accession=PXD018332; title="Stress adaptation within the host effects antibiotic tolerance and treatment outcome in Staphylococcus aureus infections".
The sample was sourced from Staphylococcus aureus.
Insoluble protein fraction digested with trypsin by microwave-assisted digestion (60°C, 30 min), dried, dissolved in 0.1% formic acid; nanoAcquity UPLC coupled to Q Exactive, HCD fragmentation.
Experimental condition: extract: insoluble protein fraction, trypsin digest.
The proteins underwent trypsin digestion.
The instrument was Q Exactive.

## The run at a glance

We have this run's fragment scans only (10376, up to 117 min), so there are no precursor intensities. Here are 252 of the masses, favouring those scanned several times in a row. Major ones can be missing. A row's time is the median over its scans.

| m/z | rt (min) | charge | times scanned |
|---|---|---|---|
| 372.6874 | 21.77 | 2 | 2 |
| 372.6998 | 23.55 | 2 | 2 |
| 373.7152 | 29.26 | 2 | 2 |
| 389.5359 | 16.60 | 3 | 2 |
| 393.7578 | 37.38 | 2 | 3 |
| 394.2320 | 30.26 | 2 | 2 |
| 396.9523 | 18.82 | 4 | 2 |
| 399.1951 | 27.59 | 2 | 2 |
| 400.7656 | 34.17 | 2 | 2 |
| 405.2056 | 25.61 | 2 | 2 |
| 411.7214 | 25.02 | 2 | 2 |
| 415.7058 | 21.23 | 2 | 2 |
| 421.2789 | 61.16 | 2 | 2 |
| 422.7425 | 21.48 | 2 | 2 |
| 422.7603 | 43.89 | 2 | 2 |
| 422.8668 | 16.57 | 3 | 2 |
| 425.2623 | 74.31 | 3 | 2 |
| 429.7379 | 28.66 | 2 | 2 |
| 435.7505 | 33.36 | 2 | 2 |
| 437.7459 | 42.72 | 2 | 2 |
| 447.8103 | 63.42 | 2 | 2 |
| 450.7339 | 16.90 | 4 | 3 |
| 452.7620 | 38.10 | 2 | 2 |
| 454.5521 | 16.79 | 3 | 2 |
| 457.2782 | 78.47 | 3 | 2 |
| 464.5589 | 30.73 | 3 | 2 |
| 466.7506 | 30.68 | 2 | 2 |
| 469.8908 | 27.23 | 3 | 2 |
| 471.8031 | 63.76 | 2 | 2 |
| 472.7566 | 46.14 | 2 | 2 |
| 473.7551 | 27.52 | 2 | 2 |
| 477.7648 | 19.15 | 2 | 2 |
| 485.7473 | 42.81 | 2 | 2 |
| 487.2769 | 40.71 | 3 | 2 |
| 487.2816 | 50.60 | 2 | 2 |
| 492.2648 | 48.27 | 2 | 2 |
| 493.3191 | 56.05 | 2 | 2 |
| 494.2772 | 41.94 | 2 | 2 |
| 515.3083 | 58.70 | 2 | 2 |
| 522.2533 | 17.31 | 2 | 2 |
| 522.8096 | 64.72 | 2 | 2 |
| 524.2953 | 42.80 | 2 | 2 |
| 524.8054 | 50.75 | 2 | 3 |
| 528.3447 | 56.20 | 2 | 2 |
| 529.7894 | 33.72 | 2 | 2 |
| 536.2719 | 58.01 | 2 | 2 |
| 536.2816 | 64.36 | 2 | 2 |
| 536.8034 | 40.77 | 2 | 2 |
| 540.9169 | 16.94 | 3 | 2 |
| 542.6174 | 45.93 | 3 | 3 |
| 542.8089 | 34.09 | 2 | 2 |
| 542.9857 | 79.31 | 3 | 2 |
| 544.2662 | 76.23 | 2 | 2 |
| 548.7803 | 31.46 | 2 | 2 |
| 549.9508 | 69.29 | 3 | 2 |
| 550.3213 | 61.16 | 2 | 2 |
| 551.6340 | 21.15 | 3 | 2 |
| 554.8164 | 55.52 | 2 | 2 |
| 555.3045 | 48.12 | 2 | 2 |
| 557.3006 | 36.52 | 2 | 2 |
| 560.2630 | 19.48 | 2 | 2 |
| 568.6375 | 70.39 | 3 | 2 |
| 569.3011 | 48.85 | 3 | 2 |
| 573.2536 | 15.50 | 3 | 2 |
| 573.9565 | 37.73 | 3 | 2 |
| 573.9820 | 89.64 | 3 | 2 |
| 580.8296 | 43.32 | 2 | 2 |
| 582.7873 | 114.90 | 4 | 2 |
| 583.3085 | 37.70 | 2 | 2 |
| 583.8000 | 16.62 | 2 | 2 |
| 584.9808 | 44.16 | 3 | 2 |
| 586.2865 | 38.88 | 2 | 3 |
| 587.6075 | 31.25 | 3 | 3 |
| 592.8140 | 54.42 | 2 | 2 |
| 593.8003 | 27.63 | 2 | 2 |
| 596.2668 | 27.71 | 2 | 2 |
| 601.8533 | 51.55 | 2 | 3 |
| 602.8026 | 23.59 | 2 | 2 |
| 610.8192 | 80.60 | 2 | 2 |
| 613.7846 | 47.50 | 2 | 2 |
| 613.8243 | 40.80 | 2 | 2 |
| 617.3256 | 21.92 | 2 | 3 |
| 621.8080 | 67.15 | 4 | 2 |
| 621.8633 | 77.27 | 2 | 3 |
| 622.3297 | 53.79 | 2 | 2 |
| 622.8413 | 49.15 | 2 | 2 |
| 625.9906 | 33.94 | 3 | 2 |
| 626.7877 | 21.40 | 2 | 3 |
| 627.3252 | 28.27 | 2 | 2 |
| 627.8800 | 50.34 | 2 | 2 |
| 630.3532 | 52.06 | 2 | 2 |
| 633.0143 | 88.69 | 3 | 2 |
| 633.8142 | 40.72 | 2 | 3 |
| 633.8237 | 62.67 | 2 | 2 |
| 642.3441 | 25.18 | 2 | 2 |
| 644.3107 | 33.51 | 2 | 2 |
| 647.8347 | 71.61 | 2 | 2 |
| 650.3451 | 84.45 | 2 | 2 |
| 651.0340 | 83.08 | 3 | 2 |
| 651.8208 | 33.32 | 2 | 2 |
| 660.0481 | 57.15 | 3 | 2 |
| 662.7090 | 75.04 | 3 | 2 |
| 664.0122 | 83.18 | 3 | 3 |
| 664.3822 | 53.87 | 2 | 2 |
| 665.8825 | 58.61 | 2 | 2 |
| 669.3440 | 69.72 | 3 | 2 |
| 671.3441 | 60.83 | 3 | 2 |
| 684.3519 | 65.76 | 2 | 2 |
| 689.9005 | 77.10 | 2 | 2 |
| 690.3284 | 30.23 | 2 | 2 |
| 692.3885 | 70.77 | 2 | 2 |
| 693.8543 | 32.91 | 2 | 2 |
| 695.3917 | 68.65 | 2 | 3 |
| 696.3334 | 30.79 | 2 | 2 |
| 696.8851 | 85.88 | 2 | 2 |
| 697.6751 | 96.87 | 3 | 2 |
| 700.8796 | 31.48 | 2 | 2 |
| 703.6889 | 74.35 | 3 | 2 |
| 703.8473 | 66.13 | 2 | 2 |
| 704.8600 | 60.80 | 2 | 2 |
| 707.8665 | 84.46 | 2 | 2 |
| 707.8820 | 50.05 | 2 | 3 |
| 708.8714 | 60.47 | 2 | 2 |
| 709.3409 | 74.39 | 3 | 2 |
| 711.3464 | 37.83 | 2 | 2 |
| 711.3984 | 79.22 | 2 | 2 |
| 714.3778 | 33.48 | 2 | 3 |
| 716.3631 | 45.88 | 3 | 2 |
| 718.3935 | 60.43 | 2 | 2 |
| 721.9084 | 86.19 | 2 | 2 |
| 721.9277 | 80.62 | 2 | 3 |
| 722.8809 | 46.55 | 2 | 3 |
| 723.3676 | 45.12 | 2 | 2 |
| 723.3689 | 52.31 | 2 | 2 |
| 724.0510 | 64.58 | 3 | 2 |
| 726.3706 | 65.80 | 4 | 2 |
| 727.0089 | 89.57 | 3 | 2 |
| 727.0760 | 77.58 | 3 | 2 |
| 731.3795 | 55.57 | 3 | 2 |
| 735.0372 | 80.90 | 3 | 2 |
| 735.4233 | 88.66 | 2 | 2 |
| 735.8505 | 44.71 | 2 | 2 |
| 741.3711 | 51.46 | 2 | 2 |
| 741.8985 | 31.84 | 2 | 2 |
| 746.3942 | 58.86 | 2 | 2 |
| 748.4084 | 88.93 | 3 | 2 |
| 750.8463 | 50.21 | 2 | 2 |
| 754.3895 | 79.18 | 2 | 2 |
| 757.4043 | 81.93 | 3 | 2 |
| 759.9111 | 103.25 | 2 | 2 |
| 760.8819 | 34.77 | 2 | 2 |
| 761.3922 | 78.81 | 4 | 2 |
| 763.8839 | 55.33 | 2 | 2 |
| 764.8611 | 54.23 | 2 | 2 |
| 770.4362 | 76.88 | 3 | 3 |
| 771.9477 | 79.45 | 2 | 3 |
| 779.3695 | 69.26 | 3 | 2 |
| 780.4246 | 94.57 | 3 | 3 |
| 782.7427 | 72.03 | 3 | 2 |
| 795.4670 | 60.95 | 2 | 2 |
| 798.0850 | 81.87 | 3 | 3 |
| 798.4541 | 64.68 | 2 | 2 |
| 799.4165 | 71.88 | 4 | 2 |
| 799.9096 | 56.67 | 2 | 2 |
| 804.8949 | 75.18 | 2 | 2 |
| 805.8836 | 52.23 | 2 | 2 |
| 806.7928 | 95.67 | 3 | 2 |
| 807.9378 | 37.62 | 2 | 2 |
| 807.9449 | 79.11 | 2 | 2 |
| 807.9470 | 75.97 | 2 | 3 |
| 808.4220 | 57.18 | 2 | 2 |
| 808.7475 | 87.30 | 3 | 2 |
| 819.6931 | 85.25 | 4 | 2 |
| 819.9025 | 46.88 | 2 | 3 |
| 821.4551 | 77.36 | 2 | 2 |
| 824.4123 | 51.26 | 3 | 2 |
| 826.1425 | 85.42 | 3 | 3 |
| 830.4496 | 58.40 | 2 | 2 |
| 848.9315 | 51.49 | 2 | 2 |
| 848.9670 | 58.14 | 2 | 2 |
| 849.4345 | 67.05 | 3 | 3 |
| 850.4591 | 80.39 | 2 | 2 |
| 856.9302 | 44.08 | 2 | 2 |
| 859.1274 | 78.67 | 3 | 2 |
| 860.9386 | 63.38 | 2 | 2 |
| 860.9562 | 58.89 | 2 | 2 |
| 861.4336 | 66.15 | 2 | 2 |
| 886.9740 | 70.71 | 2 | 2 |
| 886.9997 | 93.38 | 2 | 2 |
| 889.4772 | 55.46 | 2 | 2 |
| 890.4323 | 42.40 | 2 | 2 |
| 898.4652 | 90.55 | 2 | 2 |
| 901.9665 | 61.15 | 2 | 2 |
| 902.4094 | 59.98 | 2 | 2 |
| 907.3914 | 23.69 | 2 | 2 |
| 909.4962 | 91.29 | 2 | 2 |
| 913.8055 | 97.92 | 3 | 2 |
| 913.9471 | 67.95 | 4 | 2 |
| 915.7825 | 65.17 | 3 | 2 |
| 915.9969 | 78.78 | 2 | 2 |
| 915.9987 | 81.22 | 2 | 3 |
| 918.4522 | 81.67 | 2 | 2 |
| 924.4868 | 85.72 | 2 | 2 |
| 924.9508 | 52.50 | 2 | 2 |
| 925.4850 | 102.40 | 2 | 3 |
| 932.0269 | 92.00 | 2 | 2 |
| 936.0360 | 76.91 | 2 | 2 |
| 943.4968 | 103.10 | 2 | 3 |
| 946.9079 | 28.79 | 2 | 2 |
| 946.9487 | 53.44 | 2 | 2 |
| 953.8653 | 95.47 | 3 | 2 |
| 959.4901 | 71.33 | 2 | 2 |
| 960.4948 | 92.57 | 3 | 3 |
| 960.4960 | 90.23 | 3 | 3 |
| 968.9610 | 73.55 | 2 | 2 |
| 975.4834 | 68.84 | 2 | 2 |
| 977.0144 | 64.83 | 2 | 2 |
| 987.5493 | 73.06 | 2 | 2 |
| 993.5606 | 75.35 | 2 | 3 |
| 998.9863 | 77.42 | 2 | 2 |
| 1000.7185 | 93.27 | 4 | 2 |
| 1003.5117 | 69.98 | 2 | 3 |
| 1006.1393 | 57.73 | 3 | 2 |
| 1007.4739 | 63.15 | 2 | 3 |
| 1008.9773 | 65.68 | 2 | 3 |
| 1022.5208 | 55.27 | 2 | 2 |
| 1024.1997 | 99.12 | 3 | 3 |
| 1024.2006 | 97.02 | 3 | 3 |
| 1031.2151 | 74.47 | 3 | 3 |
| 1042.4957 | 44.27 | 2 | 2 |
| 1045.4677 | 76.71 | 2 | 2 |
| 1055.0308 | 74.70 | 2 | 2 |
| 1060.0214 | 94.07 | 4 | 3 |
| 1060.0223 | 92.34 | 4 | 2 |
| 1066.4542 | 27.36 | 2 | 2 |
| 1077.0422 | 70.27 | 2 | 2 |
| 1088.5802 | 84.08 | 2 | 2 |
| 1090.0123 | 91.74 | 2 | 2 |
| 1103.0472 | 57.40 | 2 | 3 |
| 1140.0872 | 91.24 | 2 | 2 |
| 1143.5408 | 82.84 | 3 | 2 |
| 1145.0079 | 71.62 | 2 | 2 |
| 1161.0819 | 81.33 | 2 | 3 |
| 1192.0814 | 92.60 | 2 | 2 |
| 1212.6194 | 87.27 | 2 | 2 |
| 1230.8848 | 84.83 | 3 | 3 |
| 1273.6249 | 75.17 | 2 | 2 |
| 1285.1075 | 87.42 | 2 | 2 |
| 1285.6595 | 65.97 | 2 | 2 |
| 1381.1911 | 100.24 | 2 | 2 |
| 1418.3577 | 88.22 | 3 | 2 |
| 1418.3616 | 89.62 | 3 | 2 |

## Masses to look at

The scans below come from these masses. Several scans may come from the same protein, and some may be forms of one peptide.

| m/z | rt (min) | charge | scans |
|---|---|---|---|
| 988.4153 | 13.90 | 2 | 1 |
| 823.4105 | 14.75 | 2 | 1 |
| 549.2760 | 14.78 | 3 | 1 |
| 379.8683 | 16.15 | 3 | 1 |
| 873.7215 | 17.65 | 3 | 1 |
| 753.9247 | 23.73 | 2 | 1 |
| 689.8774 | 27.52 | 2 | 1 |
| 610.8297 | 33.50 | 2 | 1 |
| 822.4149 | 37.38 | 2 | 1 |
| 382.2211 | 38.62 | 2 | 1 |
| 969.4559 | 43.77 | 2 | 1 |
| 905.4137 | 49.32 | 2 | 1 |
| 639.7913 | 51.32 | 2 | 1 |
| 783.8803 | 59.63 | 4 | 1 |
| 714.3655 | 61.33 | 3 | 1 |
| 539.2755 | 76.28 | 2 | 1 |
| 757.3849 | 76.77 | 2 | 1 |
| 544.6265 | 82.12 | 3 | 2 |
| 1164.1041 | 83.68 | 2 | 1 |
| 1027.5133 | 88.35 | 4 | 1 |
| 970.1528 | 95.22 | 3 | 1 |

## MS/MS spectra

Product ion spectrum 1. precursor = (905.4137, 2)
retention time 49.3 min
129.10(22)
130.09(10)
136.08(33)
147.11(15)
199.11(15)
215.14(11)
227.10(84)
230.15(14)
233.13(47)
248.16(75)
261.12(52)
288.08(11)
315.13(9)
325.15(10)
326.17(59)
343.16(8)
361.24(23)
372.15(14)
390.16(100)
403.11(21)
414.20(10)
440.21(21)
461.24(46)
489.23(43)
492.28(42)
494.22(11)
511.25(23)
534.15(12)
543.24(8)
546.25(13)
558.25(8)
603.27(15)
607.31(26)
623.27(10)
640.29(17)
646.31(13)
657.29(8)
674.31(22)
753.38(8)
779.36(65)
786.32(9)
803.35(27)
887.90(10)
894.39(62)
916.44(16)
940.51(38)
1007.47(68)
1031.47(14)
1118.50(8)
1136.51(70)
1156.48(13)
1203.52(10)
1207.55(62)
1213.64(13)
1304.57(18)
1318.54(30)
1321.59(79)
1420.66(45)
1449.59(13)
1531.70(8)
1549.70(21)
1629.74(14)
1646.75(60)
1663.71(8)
Peak identities: y(1) +K = 147.11; y(2) +T = 248.16; y(3) +I = 361.24; y(4) +M = 492.28; y(5) +D = 607.31; y(7) +GD = 779.36; y(8) +D = 894.39; y(9) +I = 1007.47; y(10) +E = 1136.51; y(11) +A = 1207.55; y(12) +N = 1321.59; y(13) +V = 1420.66; y(14) +E = 1549.70; y(15) +P = 1646.75; b(2) +YP = 261.12; b(3) +E = 390.16; b(4) +V = 489.23; b(5) +N = 603.27; b(6) +A = 674.31; b(7) +E = 803.35; b(8) +I = 916.44; b(9) +D = 1031.47; b(11) +GD = 1203.52; b(12) +D = 1318.54; b(13) +M = 1449.59; b(15) +IT = 1663.71; y(1)-H2O = 129.10; y(1)-NH3 = 130.09; y(2)-H2O = 230.15; y(10)-H2O = 1118.50; y(12)-NH3 = 1304.57; y(14)-H2O = 1531.70; y(15)-NH3 = 1629.74; b(3)-H2O = 372.15; b(6)-NH3 = 657.29; b(7)-NH3 = 786.32; a(2) = 233.13; a(4) = 461.24; a(6) = 646.31; int PE-CO = 199.11; int IT = 215.14; int PE = 227.10; int DGD = 288.08; int NAE = 315.13; int EVN-H2O = 325.15; int PEV = 326.17; int EVN = 343.16; int DGDD = 403.11; int EVNA = 414.20; int PEVN = 440.21; int PEVNA = 511.25; int PEVNAE = 640.29; immonium Y = 136.08
Leading candidate: YPEVNAEIDGDDMITK (very high)

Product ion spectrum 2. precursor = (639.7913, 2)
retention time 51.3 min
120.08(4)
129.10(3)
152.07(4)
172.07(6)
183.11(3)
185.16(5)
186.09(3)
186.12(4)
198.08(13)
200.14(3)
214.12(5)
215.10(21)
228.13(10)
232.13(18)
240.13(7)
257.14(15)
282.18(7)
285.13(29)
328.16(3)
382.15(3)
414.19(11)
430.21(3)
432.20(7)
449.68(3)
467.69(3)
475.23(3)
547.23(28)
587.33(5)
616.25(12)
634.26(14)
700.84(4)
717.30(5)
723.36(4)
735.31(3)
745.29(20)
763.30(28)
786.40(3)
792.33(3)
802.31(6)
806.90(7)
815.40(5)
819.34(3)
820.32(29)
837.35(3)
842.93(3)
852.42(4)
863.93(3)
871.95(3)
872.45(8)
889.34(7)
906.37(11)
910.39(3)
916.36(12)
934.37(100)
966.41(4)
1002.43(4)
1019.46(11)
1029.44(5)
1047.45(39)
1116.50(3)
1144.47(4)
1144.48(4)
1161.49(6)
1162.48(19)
Peak identities: y(2) +NV = 232.13; b(2) +HF = 285.13; b(3) +F = 432.20; b(4) +D = 547.23; b(5) +S = 634.26; b(6) +E = 763.30; b(6)++ = 382.15; b(7) +G = 820.32; b(8) +N = 934.37; b(8)++ = 467.69; b(9) +L = 1047.45; b(10) +N = 1161.49; y(2)-H2O = 214.12; y(2)-NH3 = 215.10; b(3)-H2O = 414.19; b(5)-H2O = 616.25; b(6)-H2O = 745.29; b(7)-H2O = 802.31; b(8)-H2O = 916.36; b(9)-H2O = 1029.44; b(10)-NH3 = 1144.47; a(2) = 257.14; a(6) = 735.31; a(7) = 792.33; a(8) = 906.37; a(9) = 1019.46; int GN = 172.07; int NL-CO = 200.14; int NL = 228.13; immonium F = 120.08
Leading candidate: HFFDSEGNLNV (very high)

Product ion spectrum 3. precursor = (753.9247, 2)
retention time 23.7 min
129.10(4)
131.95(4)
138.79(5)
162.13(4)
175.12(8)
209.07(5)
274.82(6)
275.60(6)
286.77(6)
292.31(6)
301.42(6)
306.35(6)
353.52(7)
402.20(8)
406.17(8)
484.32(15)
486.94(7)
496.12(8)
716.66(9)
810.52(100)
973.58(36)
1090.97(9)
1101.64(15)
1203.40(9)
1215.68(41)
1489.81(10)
Peak identities: y(1) +R = 175.12; y(4) +PVI = 484.32; y(7) +PTK = 810.52; y(8) +Y = 973.58; y(9) +Q = 1101.64; y(10) +N = 1215.68; int YNQ = 406.17
Leading candidate: KYNQYPTKPVIR (very high)

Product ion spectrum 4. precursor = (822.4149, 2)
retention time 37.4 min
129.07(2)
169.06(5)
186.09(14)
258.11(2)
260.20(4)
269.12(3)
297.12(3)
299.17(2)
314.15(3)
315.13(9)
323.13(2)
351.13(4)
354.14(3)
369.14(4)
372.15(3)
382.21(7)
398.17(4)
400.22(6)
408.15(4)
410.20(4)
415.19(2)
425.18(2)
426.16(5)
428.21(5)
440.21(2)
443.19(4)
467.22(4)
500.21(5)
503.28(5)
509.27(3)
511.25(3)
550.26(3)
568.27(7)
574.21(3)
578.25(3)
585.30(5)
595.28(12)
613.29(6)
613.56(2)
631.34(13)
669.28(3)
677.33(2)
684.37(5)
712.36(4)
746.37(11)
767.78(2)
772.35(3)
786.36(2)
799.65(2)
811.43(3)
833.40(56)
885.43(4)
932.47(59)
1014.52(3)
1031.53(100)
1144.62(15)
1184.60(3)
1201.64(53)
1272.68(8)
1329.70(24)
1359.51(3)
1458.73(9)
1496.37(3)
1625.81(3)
Peak identities: y(2) +LK = 260.20; y(4) +NE = 503.28; y(5) +Q = 631.34; y(6) +D = 746.37; y(7) +S = 833.40; y(8) +V = 932.47; y(9) +V = 1031.53; y(10) +I = 1144.62; y(11) +G = 1201.64; y(12) +A = 1272.68; y(13) +G = 1329.70; y(14) +E = 1458.73; b(2) +GQ = 186.09; b(3) +E = 315.13; b(4) +G = 372.15; b(5) +A = 443.19; b(6) +G = 500.21; b(7) +I = 613.29; b(8) +V = 712.36; b(9) +V = 811.43; y(11)-NH3 = 1184.60; b(2)-NH3 = 169.06; b(3)-H2O = 297.12; b(4)-H2O = 354.14; b(5)-H2O = 425.18; b(5)-NH3 = 426.16; b(7)-H2O = 595.28; a(5) = 415.19; a(7) = 585.30; a(8) = 684.37; int GA = 129.07; int QE = 258.11; int GAGI = 299.17
Leading candidate: GQEGAGIVVSDQNELK (very high)

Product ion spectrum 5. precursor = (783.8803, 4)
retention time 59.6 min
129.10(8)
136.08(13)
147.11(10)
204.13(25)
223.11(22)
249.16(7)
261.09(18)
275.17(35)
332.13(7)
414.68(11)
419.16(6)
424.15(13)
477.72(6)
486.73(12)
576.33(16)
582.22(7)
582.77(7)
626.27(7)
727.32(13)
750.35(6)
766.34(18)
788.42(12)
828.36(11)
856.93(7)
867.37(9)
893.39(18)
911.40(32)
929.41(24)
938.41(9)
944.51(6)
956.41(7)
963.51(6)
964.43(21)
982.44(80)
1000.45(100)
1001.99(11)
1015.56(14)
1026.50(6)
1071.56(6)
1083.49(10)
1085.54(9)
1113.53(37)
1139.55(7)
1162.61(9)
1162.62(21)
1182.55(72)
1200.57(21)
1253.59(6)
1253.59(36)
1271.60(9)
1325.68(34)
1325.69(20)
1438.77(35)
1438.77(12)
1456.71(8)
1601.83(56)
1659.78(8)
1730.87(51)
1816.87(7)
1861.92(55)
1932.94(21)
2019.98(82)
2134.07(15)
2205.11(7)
Peak identities: y(1) +K = 147.11; y(2) +G = 204.13; y(3) +A = 275.17; y(6) +STI = 576.33; y(8) +PD = 788.42; y(9) +R = 944.51; y(10) +A = 1015.56; y(11) +F = 1162.62; y(12) +Y = 1325.68; y(13) +I = 1438.77; y(14) +Y = 1601.83; y(15) +E = 1730.87; y(16) +M = 1861.92; y(17) +A = 1932.94; y(18) +S = 2019.98; b(5) = 626.27; b(6) +T = 727.32; b(7) +T = 828.36; b(7)++ = 414.68; b(8) +T = 929.41; b(9) +A = 1000.45; b(10) +I = 1113.53; b(11) +S = 1200.57; b(12) +A = 1271.60; b(14)++ +ME = 766.34; y(1)-H2O = 129.10; y(15)-H2O++ = 856.93; y(18)-NH3++ = 1001.99; b(8)-H2O = 911.40; b(9)-H2O = 982.44; b(11)-H2O = 1182.55; b(12)-H2O = 1253.59; a(2) = 223.11; a(10) = 1085.54; int ME = 261.09; int AME = 332.13; int SAME = 419.16; int MEY = 424.15; immonium Y = 136.08
Leading candidate: SYTHHTTTAISAMEYIYFARPDSTIAGK (very high)

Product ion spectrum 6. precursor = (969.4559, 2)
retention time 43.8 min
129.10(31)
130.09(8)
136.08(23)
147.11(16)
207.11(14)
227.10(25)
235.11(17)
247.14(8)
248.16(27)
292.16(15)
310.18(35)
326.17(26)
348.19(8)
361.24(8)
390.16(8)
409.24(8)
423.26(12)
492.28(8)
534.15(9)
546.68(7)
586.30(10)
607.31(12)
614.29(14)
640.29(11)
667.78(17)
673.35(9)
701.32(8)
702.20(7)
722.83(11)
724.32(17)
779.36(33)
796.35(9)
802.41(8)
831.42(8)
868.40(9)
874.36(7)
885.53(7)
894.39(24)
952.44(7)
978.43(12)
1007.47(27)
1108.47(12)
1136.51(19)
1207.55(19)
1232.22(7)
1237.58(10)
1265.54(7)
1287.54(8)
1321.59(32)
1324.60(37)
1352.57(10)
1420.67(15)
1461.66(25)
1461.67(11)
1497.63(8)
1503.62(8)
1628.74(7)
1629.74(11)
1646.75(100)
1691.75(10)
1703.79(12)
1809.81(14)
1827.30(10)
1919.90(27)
Against scan 1, the neutral mass is about 128.08 Da heavier. Shared peaks include that scan's y(7), y(8), y(9), y(10), y(11), y(12), y(13) and y(15). Moved by the same mass: that scan's b(6) to 802.41 (b(7) here).
Peak identities: y(1) +K = 147.11; y(2) +T = 248.16; y(3) +I = 361.24; y(4) +M = 492.28; y(5) +D = 607.31; y(7) +GD = 779.36; y(8) +D = 894.39; y(9) +I = 1007.47; y(10) +E = 1136.51; y(11) +A = 1207.55; y(12) +N = 1321.59; y(13) +V = 1420.67; y(15) +PE = 1646.75; y(16) +Y = 1809.81; b(2) +KY = 292.16; b(7) = 802.41; y(1)-H2O = 129.10; y(1)-NH3 = 130.09; y(15)-H2O = 1628.74; y(15)-NH3 = 1629.74; int PE = 227.10; int PEV = 326.17; int YPE = 390.16; immonium Y = 136.08
Leading candidate: KYPEVNAEIDGDDMITK (high)

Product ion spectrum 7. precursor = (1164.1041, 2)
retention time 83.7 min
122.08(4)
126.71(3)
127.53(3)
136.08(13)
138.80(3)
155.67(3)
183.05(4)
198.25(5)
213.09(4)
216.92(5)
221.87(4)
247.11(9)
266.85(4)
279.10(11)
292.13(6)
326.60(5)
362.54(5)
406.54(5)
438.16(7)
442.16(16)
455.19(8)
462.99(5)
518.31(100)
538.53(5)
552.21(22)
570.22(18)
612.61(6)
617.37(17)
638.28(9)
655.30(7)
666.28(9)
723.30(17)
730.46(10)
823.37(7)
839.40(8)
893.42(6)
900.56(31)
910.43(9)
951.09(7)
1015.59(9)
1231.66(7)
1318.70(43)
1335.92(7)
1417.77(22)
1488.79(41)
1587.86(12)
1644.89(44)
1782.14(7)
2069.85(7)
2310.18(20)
Peak identities: y(4) = 518.31; y(5) +V = 617.37; y(6) +L = 730.46; y(8) +GL = 900.56; y(9) +D = 1015.59; y(11) +TD = 1231.66; y(12) +S = 1318.70; y(13) +V = 1417.77; y(14) +A = 1488.79; y(15) +V = 1587.86; y(16) +G = 1644.89; b(2) +QY = 292.13; b(3) +Y = 455.19; b(4) +D = 570.22; b(7) +IGV = 839.40; b(8) +A = 910.43; b(3)-NH3 = 438.16; b(4)-H2O = 552.21; b(5)-NH3 = 666.28; b(6)-NH3 = 723.30; int YD = 279.10; int YYD = 442.16; immonium Y = 136.08
Leading candidate: QYYDIGVAVSTDDGLLVPFVR (very high)

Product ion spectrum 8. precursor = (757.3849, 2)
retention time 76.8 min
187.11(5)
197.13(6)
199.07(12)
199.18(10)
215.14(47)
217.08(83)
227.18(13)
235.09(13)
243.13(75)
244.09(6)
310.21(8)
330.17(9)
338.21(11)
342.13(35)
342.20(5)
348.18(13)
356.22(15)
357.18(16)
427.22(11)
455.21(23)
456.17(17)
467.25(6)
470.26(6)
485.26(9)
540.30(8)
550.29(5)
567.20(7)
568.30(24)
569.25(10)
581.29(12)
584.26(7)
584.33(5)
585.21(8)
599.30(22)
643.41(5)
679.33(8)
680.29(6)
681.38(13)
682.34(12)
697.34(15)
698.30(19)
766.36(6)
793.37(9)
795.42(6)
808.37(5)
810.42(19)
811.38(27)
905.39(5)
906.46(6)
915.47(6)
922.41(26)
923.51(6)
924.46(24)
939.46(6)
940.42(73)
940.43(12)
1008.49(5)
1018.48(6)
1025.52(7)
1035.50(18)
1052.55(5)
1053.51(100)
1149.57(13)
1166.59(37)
Peak identities: y(2) +ES = 235.09; y(3) +L = 348.18; y(8) = 915.47; b(2) +EL = 243.13; b(3) +I = 356.22; b(4) +E = 485.26; b(5) +N = 599.30; b(8) +PED = 940.43; b(9) +L = 1053.51; b(10) +L = 1166.59; y(2)-H2O = 217.08; y(3)-H2O = 330.17; b(3)-H2O = 338.21; b(4)-H2O = 467.25; b(5)-H2O = 581.29; b(6)-NH3 = 679.33; b(7)-NH3 = 808.37; b(8)-H2O = 922.41; b(9)-H2O = 1035.50; b(10)-NH3 = 1149.57; a(2) = 215.14; a(9) = 1025.52; int LI-CO = 199.18; int LI = 227.18; int EN = 244.09; int PED = 342.13; int DLL = 342.20; int IEN = 357.18; int PEDL = 455.21; int NPED = 456.17; int LIEN = 470.26; int PEDLL = 568.30; int PEDLLL = 681.38
Leading candidate: ELIENPEDLLLES (very high)

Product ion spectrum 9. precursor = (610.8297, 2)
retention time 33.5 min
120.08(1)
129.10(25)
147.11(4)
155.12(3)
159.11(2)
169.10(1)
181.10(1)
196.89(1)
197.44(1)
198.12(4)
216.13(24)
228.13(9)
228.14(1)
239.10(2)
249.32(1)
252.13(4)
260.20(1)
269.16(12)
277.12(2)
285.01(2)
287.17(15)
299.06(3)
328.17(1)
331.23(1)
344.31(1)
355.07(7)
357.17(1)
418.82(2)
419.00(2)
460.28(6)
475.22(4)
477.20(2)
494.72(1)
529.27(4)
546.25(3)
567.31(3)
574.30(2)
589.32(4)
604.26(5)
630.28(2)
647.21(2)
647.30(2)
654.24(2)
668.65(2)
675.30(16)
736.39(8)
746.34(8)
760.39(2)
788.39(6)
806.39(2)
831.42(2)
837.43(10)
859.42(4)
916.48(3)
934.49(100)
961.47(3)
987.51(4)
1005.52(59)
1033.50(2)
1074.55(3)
Peak identities: y(1) +K = 147.11; y(2) +L = 260.20; y(3) +A = 331.23; y(4) +E = 460.28; y(5) +E = 589.32; y(6) +F = 736.39; y(7) +T = 837.43; y(8) +P = 934.49; y(9) +A = 1005.52; y(10)++ +K = 567.31; b(2) +SK = 216.13; b(3) +A = 287.17; b(9) = 961.47; b(10) +L = 1074.55; y(1)-H2O = 129.10; y(8)-H2O = 916.48; y(9)-H2O = 987.51; b(2)-H2O = 198.12; b(3)-H2O = 269.16; int AP = 169.10; int FE = 277.12; int PTFE = 475.22; int FEEA = 477.20; int PTFEE = 604.26; int PTFEEA = 675.30; immonium F = 120.08
Leading candidate: SKAPTFEEALK (very high)

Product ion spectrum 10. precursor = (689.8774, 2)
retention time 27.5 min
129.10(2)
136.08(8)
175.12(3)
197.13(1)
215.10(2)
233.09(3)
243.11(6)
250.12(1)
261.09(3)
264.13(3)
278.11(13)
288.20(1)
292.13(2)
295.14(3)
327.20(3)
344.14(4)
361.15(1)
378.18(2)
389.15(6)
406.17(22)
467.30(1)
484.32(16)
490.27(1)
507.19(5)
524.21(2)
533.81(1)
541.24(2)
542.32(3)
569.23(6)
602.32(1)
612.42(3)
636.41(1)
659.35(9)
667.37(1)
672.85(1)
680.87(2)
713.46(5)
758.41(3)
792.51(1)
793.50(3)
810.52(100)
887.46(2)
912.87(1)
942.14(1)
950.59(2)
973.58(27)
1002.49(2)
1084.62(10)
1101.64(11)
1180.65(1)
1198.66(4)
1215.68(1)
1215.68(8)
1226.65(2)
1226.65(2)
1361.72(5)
Relative to scan 3, this peptide measures about 128.09 Da lighter. Shared peaks include that scan's y(1), y(4), y(7), y(8), y(9) and y(10).
Peak identities: y(1) +R = 175.12; y(2) +I = 288.20; y(4) +PV = 484.32; y(5) +K = 612.42; y(6) +T = 713.46; y(7) +P = 810.52; y(8) +Y = 973.58; y(9) +Q = 1101.64; y(10) +N = 1215.68; b(2) +YN = 278.11; b(3) +Q = 406.17; b(4) +Y = 569.23; y(4)-NH3 = 467.30; y(7)-H2O = 792.51; y(7)-NH3 = 793.50; y(9)-NH3 = 1084.62; y(9)-H2O++ = 542.32; y(10)-NH3 = 1198.66; b(2)-NH3 = 261.09; b(3)-NH3 = 389.15; a(2) = 250.12; a(3) = 378.18; a(4) = 541.24; precursor-H2O++ = 680.87; int PV = 197.13; int NQ = 243.11; int QY-CO = 264.13; int QY = 292.13; int PTK = 327.20; int YPTK = 490.27; int PTKPVI = 636.41; immonium Y = 136.08
Leading candidate: YNQYPTKPVIR (very high)

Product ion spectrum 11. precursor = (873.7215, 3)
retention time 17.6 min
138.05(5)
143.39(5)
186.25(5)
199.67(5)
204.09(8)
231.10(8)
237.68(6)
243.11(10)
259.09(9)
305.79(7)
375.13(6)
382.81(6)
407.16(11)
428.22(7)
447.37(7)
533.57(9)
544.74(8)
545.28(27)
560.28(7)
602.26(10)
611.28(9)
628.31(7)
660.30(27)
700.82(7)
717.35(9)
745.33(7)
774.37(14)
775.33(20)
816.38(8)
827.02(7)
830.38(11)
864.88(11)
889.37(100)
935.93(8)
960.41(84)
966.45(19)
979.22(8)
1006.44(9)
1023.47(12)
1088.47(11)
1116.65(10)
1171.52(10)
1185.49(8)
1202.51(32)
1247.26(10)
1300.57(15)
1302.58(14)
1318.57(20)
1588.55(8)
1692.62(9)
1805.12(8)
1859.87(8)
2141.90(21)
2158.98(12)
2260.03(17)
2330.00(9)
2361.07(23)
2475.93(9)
Peak identities: y(4) = 545.28; y(5) +D = 660.30; y(6) +D = 775.33; y(7) +N = 889.37; y(8) +A = 960.41; y(9) +Q = 1088.47; y(9)++ = 544.74; y(10) +N = 1202.51; y(19) = 2158.98; y(20) +T = 2260.03; y(21) +T = 2361.07; b(2) +EE = 259.09; b(12) = 1318.57; b(15)++ +VNQ = 830.38; y(10)-NH3 = 1185.49; b(11)-H2O = 1171.52; b(12)-H2O = 1300.57; b(13)-NH3++ = 700.82; a(2) = 231.10; int NQ = 243.11
Leading candidate: EETTNNSVDKAEVNQANDDNQQR (very high)

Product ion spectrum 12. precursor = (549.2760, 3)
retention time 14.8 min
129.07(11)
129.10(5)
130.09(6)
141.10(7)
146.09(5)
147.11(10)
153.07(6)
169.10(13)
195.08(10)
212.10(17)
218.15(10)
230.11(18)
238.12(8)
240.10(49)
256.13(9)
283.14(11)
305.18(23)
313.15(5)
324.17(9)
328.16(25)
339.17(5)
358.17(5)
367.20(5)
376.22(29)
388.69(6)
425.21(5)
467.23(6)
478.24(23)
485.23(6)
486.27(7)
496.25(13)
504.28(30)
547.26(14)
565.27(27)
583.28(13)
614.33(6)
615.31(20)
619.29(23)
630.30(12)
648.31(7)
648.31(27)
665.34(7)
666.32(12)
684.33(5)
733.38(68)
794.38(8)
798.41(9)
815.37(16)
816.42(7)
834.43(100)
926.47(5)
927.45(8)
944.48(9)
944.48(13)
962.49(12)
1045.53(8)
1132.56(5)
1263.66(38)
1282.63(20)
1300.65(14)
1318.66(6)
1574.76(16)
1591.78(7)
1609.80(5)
Peak identities: y(1) +K = 147.11; y(2) +A = 218.15; y(3) +S = 305.18; y(4) +A = 376.22; y(5) +Q = 504.28; y(7) +TQ = 733.38; y(7)++ = 367.20; y(8) +T = 834.43; y(9) +Q = 962.49; y(13) = 1318.66; b(3) +QQA = 328.16; b(4) +P = 425.21; b(5) +A = 496.25; b(6) +S = 583.28; b(7) +T = 684.33; y(1)-H2O = 129.10; y(1)-NH3 = 130.09; y(5)-H2O = 486.27; y(6)-H2O = 614.33; y(6)-NH3 = 615.31; y(8)-H2O = 816.42; y(9)-H2O = 944.48; y(10)-H2O = 1045.53; y(11)-H2O = 1132.56; y(13)-H2O = 1300.65; b(2)-NH3 = 240.10; b(5)-H2O = 478.24; b(6)-H2O = 565.27; b(7)-H2O = 666.32; b(8)-H2O = 794.38; int AP-CO = 141.10; int AP = 169.10; int TQ-H2O = 212.10; int TQ = 230.11; int PAS-H2O = 238.12; int PAS = 256.13; int TQQ = 358.17; int PASTQ = 485.23
Leading candidate: QQAPASTQTTQQASAK (very high)

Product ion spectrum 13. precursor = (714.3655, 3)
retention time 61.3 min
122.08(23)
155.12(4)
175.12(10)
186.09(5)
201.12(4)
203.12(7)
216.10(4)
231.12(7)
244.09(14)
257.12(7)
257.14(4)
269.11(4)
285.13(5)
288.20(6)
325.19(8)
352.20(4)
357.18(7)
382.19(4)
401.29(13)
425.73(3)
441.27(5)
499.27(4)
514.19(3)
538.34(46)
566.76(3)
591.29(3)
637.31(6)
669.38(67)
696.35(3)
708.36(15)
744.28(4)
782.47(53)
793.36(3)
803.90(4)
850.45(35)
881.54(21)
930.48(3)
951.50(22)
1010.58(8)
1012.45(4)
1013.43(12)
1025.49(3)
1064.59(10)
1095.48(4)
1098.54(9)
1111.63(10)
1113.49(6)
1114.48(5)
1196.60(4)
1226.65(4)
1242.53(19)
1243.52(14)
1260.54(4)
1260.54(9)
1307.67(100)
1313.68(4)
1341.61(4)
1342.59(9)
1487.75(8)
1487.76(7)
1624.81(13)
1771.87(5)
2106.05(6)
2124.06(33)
Peak identities: y(1) +R = 175.12; y(2) +I = 288.20; y(3) +L = 401.29; y(4) +H = 538.34; y(5) +M = 669.38; y(6) +I = 782.47; y(7) +V = 881.54; y(7)++ = 441.27; y(8) +E = 1010.58; y(9) +T = 1111.63; y(10) +D = 1226.65; y(11) +S = 1313.68; y(13) +SS = 1487.76; y(14) +H = 1624.81; y(15) +F = 1771.87; b(2) +QG = 186.09; b(3) +A = 257.12; b(12) = 1260.54; y(14)-H2O++ = 803.90; b(4)-H2O = 352.20; b(5)-H2O = 499.27; b(6)-NH3 = 637.31; b(10)-H2O = 1012.45; b(10)-NH3 = 1013.43; b(11)-H2O = 1113.49; b(11)-NH3 = 1114.48; b(12)-H2O = 1242.53; b(12)-NH3 = 1243.52; b(13)-H2O = 1341.61; b(13)-NH3 = 1342.59; b(15)-H2O++ = 793.36; precursor-H2O+++ = 708.36; int FH-CO = 257.14; int MH = 269.11; int FH = 285.13; int IMH = 382.19
Leading candidate: QGAIFHSSSDTEVIMHLIR (very high)

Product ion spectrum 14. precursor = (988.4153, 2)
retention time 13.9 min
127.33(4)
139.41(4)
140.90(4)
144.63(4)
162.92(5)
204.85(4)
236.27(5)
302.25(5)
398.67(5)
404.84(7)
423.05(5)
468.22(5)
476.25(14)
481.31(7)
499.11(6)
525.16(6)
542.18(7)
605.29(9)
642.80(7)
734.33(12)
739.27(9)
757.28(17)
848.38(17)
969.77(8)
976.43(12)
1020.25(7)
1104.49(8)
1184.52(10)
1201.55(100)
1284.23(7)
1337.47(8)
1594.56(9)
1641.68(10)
Peak identities: y(4) = 476.25; y(5) +E = 605.29; y(6) +E = 734.33; y(7) +N = 848.38; y(8) +Q = 976.43; y(9) +Q = 1104.49; y(10) +P = 1201.55; y(10)-NH3 = 1184.52; y(11)-H2O++ = 642.80; b(5)-H2O = 542.18; b(7)-H2O = 757.28
Leading candidate: ENSNDNTPQQNEETNNK (high)

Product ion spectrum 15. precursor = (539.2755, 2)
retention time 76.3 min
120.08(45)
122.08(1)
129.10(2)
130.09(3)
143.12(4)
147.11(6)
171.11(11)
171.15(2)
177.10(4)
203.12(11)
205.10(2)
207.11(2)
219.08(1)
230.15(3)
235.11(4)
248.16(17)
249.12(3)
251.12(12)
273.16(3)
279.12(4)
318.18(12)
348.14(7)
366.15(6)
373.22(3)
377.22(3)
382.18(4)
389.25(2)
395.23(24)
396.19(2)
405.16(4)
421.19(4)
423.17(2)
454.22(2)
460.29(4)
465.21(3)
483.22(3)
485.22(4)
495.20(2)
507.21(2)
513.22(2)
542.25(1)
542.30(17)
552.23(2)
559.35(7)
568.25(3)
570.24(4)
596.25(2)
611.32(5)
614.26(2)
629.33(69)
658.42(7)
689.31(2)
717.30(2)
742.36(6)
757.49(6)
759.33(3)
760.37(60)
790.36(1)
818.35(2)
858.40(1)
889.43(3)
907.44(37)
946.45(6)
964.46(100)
Peak identities: y(1) +K = 147.11; y(2) +T = 248.16; y(3) +F = 395.23; y(4) +F = 542.30; y(5) +S = 629.33; y(6) +M = 760.37; y(7) +F = 907.44; y(7)++ = 454.22; y(8) +G = 964.46; b(2) +LG = 171.11; b(3) +F = 318.18; y(1)-H2O = 129.10; y(1)-NH3 = 130.09; y(2)-H2O = 230.15; y(3)-H2O = 377.22; y(5)-H2O = 611.32; y(6)-H2O = 742.36; y(7)-H2O = 889.43; y(8)-H2O = 946.45; a(2) = 143.12; int GF-CO = 177.10; int GF = 205.10; int SF-CO = 207.11; int MS = 219.08; int SF = 235.11; int FT = 249.12; int FM-CO = 251.12; int FM = 279.12; int FMS-H2O = 348.14; int FMS = 366.15; int SFF = 382.18; int FFT = 396.19; int GFMS = 423.17; int SFFT = 483.22; int FMSF = 513.22; immonium F = 120.08
Leading candidate: LGFMSFFTK (very high)

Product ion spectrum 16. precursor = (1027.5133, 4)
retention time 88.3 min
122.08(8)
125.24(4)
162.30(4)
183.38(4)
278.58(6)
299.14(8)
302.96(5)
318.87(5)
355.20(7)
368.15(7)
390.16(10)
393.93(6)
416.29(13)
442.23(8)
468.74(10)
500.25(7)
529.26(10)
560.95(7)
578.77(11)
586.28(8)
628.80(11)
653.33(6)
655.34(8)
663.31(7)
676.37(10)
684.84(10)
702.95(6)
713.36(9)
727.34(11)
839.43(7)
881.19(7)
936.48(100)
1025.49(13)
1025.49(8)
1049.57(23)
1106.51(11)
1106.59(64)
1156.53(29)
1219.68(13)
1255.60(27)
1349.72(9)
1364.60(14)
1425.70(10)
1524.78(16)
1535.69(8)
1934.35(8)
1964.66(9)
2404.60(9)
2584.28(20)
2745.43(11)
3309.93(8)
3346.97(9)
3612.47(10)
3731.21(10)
Peak identities: y(4) = 416.29; y(6) +EM = 676.37; y(8) +PY = 936.48; y(8)++ = 468.74; y(9) +L = 1049.57; y(10) +G = 1106.59; y(11) +I = 1219.68; b(4) = 442.23; b(5) +S = 529.26; b(8) +PVN = 839.43; b(10) +AD = 1025.49; b(11) +M = 1156.53; b(12) +V = 1255.60; b(14) +IG = 1425.70; b(15) +V = 1524.78; int PNS = 299.14; int PYE = 390.16; int PNSSLS = 586.28
Leading candidate: LAQESPVNADMVIGVPNSSLSAASGYAEEIGLPYEMGLVK (high)

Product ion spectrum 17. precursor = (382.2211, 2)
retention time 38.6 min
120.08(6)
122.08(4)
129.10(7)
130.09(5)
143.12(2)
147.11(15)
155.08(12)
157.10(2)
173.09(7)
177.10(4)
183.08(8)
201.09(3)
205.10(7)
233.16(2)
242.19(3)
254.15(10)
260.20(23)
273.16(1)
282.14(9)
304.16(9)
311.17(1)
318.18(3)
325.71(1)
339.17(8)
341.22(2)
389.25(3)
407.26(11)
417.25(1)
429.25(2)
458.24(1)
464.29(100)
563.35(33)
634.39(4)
Peak identities: y(1) +K = 147.11; y(2) +L = 260.20; y(3) +F = 407.26; y(4) +G = 464.29; y(5) +V = 563.35; y(6) +A = 634.39; b(2) +EA = 201.09; y(1)-H2O = 129.10; y(1)-NH3 = 130.09; y(2)-H2O = 242.19; y(3)-H2O = 389.25; b(2)-H2O = 183.08; b(3)-H2O = 282.14; b(4)-H2O = 339.17; a(2) = 173.09; int VG = 157.10; int GF-CO = 177.10; int GF = 205.10; int VGF = 304.16; int GFL = 318.18; int VGFL = 417.25; immonium F = 120.08
Leading candidate: EAVGFLK (very high)

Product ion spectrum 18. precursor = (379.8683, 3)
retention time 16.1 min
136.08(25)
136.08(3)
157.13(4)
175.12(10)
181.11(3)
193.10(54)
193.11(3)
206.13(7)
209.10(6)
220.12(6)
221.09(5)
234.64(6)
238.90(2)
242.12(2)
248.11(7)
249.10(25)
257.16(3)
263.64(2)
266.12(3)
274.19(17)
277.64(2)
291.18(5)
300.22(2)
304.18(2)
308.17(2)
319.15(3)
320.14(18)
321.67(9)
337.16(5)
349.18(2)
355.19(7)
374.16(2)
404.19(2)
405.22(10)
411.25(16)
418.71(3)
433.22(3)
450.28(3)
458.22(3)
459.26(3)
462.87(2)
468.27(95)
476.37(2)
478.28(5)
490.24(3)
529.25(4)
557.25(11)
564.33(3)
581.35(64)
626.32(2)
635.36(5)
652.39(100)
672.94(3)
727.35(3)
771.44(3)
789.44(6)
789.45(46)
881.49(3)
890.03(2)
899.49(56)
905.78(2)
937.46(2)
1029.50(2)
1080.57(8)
Peak identities: y(1) +R = 175.12; y(2) +V = 274.19; y(3) +H = 411.25; y(3)++ = 206.13; y(4) +G = 468.27; y(4)++ = 234.64; y(5) +I = 581.35; y(5)++ = 291.18; y(6) +A = 652.39; y(7) +H = 789.45; y(8)++ +Q = 459.26; y(9) +Y = 1080.57; b(2) +GY = 221.09; b(5) +QHA = 557.25; b(7) +IG = 727.35; y(2)-NH3 = 257.16; y(5)-NH3 = 564.33; y(6)-NH3 = 635.36; a(2) = 193.10; a(5) = 529.25; int HA-CO = 181.11; int HA = 209.10; int QH = 266.12; int IGH = 308.17; int QHA = 337.16; immonium Y = 136.08
Leading candidate: GYQHAIGHVR (very high)

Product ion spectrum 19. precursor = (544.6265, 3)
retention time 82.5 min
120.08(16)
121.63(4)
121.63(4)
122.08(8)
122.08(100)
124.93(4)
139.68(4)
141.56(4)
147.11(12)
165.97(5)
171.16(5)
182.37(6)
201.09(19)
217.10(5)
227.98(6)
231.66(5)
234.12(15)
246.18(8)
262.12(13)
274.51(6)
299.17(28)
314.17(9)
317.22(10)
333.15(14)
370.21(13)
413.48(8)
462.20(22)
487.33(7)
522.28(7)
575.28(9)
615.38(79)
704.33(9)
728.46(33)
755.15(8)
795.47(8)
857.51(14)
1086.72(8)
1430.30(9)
Peak identities: y(1) +K = 147.11; y(2) +V = 246.18; y(3) +A = 317.22; y(6) +ANL = 615.38; y(7) +I = 728.46; y(8) +E = 857.51; b(2) +NF = 262.12; b(3) +A = 333.15; b(4) +E = 462.20; b(5) +I = 575.28; b(6) +E = 704.33; a(2) = 234.12; int AE = 201.09; int IAN = 299.17; int AEI = 314.17; int ANLA = 370.21; immonium F = 120.08
Leading candidate: NFAEIEAEIANLAVK (very high)

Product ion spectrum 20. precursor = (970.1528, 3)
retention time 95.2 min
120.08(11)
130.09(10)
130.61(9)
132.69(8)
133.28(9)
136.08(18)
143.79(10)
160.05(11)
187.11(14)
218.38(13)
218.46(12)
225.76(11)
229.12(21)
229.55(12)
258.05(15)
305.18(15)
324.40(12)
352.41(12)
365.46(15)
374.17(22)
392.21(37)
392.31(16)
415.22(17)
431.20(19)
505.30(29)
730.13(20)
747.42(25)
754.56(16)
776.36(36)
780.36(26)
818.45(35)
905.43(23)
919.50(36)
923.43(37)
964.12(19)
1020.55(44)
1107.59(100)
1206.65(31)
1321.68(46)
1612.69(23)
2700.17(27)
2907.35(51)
Peak identities: y(3) +ASK = 305.18; y(4) +S = 392.21; y(5) +I = 505.30; y(7) +EL = 747.42; y(8) +A = 818.45; y(9) +T = 919.50; y(10) +T = 1020.55; y(11) +S = 1107.59; y(12) +V = 1206.65; y(13) +D = 1321.68; b(7) = 776.36; b(8) +F = 923.43; y(1)-NH3 = 130.09; int VS = 187.11; int ID = 229.12; int PEF = 374.17; int IDVS = 415.22; immonium F = 120.08; immonium Y = 136.08
Leading candidate: IASPEFMFPSFYGIDVSTTAELISASK (high)

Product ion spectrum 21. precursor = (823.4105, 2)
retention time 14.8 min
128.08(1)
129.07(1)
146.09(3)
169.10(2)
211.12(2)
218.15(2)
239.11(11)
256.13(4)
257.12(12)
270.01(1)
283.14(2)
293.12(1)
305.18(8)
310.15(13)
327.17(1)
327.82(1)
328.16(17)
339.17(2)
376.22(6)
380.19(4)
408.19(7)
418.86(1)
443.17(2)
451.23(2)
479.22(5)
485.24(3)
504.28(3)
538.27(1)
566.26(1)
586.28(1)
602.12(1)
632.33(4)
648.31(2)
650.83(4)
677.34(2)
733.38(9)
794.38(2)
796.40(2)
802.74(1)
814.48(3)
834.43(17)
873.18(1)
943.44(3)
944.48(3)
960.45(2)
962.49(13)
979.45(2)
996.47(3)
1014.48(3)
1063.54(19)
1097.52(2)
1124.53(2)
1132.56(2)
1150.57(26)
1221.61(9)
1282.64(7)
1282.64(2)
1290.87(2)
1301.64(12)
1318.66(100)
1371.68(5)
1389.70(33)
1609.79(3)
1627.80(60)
The same neutral mass as scan 12, in a different charge state and at about the same time. Recurring here: scan 12's y(2), y(3), y(4), y(5), y(7), y(8), y(9) and y(13).
Peak identities: y(2) +AK = 218.15; y(3) +S = 305.18; y(4) +A = 376.22; y(5) +Q = 504.28; y(6) +Q = 632.33; y(7) +T = 733.38; y(8) +T = 834.43; y(9) +Q = 962.49; y(10) +T = 1063.54; y(11) +S = 1150.57; y(12) +A = 1221.61; y(13) +P = 1318.66; y(14) +A = 1389.70; b(2) +QQ = 257.12; b(3) +A = 328.16; b(10) = 1014.48; y(9)-H2O = 944.48; y(11)-H2O = 1132.56; y(13)-NH3 = 1301.64; y(13)-H2O++ = 650.83; y(14)-H2O = 1371.68; b(2)-H2O = 239.11; b(3)-H2O = 310.15; b(4)-NH3 = 408.19; b(5)-NH3 = 479.22; b(6)-NH3 = 566.26; b(8)-H2O = 794.38; b(10)-H2O = 996.47; b(11)-H2O = 1124.53; int AP = 169.10; int PAS = 256.13; int APAS = 327.17; int PASTQ = 485.24; int PASTQT = 586.28
Leading candidate: QQAPASTQTTQQASAK (very high)

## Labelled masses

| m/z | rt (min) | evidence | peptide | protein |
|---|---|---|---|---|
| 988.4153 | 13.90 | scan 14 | ENSNDNTPQQNEETNNK | odhB |
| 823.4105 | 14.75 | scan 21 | QQAPASTQTTQQASAK | a variant or close relative of odhB |
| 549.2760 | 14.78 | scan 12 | QQAPASTQTTQQASAK | a variant or close relative of odhB |
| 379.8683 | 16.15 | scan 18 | GYQHAIGHVR | purF |
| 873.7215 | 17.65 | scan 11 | EETTNNSVDKAEVNQANDDNQQR | odhB |
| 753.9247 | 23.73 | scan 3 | KYNQYPTKPVIR | odhB |
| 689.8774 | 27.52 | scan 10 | YNQYPTKPVIR | odhB |
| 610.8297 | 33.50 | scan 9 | SKAPTFEEALK | purF |
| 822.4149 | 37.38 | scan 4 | GQEGAGIVVSDQNELK | purF |
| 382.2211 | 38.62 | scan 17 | EAVGFLK | odhB |
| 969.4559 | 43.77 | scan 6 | KYPEVNAEIDGDDMITK | odhB |
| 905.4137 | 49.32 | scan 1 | YPEVNAEIDGDDMITK | odhB |
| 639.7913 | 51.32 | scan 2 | HFFDSEGNLNV | purF |
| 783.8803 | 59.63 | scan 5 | SYTHHTTTAISAMEYIYFARPDSTIAGK | purF |
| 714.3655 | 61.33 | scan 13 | QGAIFHSSSDTEVIMHLIR | purF |
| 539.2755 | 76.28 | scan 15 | LGFMSFFTK | odhB |
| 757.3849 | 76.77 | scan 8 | ELIENPEDLLLES | odhB |
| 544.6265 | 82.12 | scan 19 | NFAEIEAEIANLAVK | odhB |
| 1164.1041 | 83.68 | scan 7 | QYYDIGVAVSTDDGLLVPFVR | odhB |
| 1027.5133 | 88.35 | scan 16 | LAQESPVNADMVIGVPNSSLSAASGYAEEIGLPYEMGLVK | purF |
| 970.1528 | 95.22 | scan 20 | IASPEFMFPSFYGIDVSTTAELISASK | purF |

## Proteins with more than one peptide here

- Scans 1, 3, 6, 7, 8, 10, 11, 12, 14, 15, 17, 19 and 21: 12 peptides of Dihydrolipoyllysine-residue succinyltransferase component of 2-oxoglutarate dehydrogenase complex (odhB, Q99U75) or of its close relatives.
- Scans 2, 4, 5, 9, 13, 16, 18 and 20: 8 peptides of Amidophosphoribosyltransferase (purF, P65831). These scans cover residues 37-52, 74-83, 128-146, 148-158, 237-264, 277-316, 384-410 and 484-494 of its 494 residues.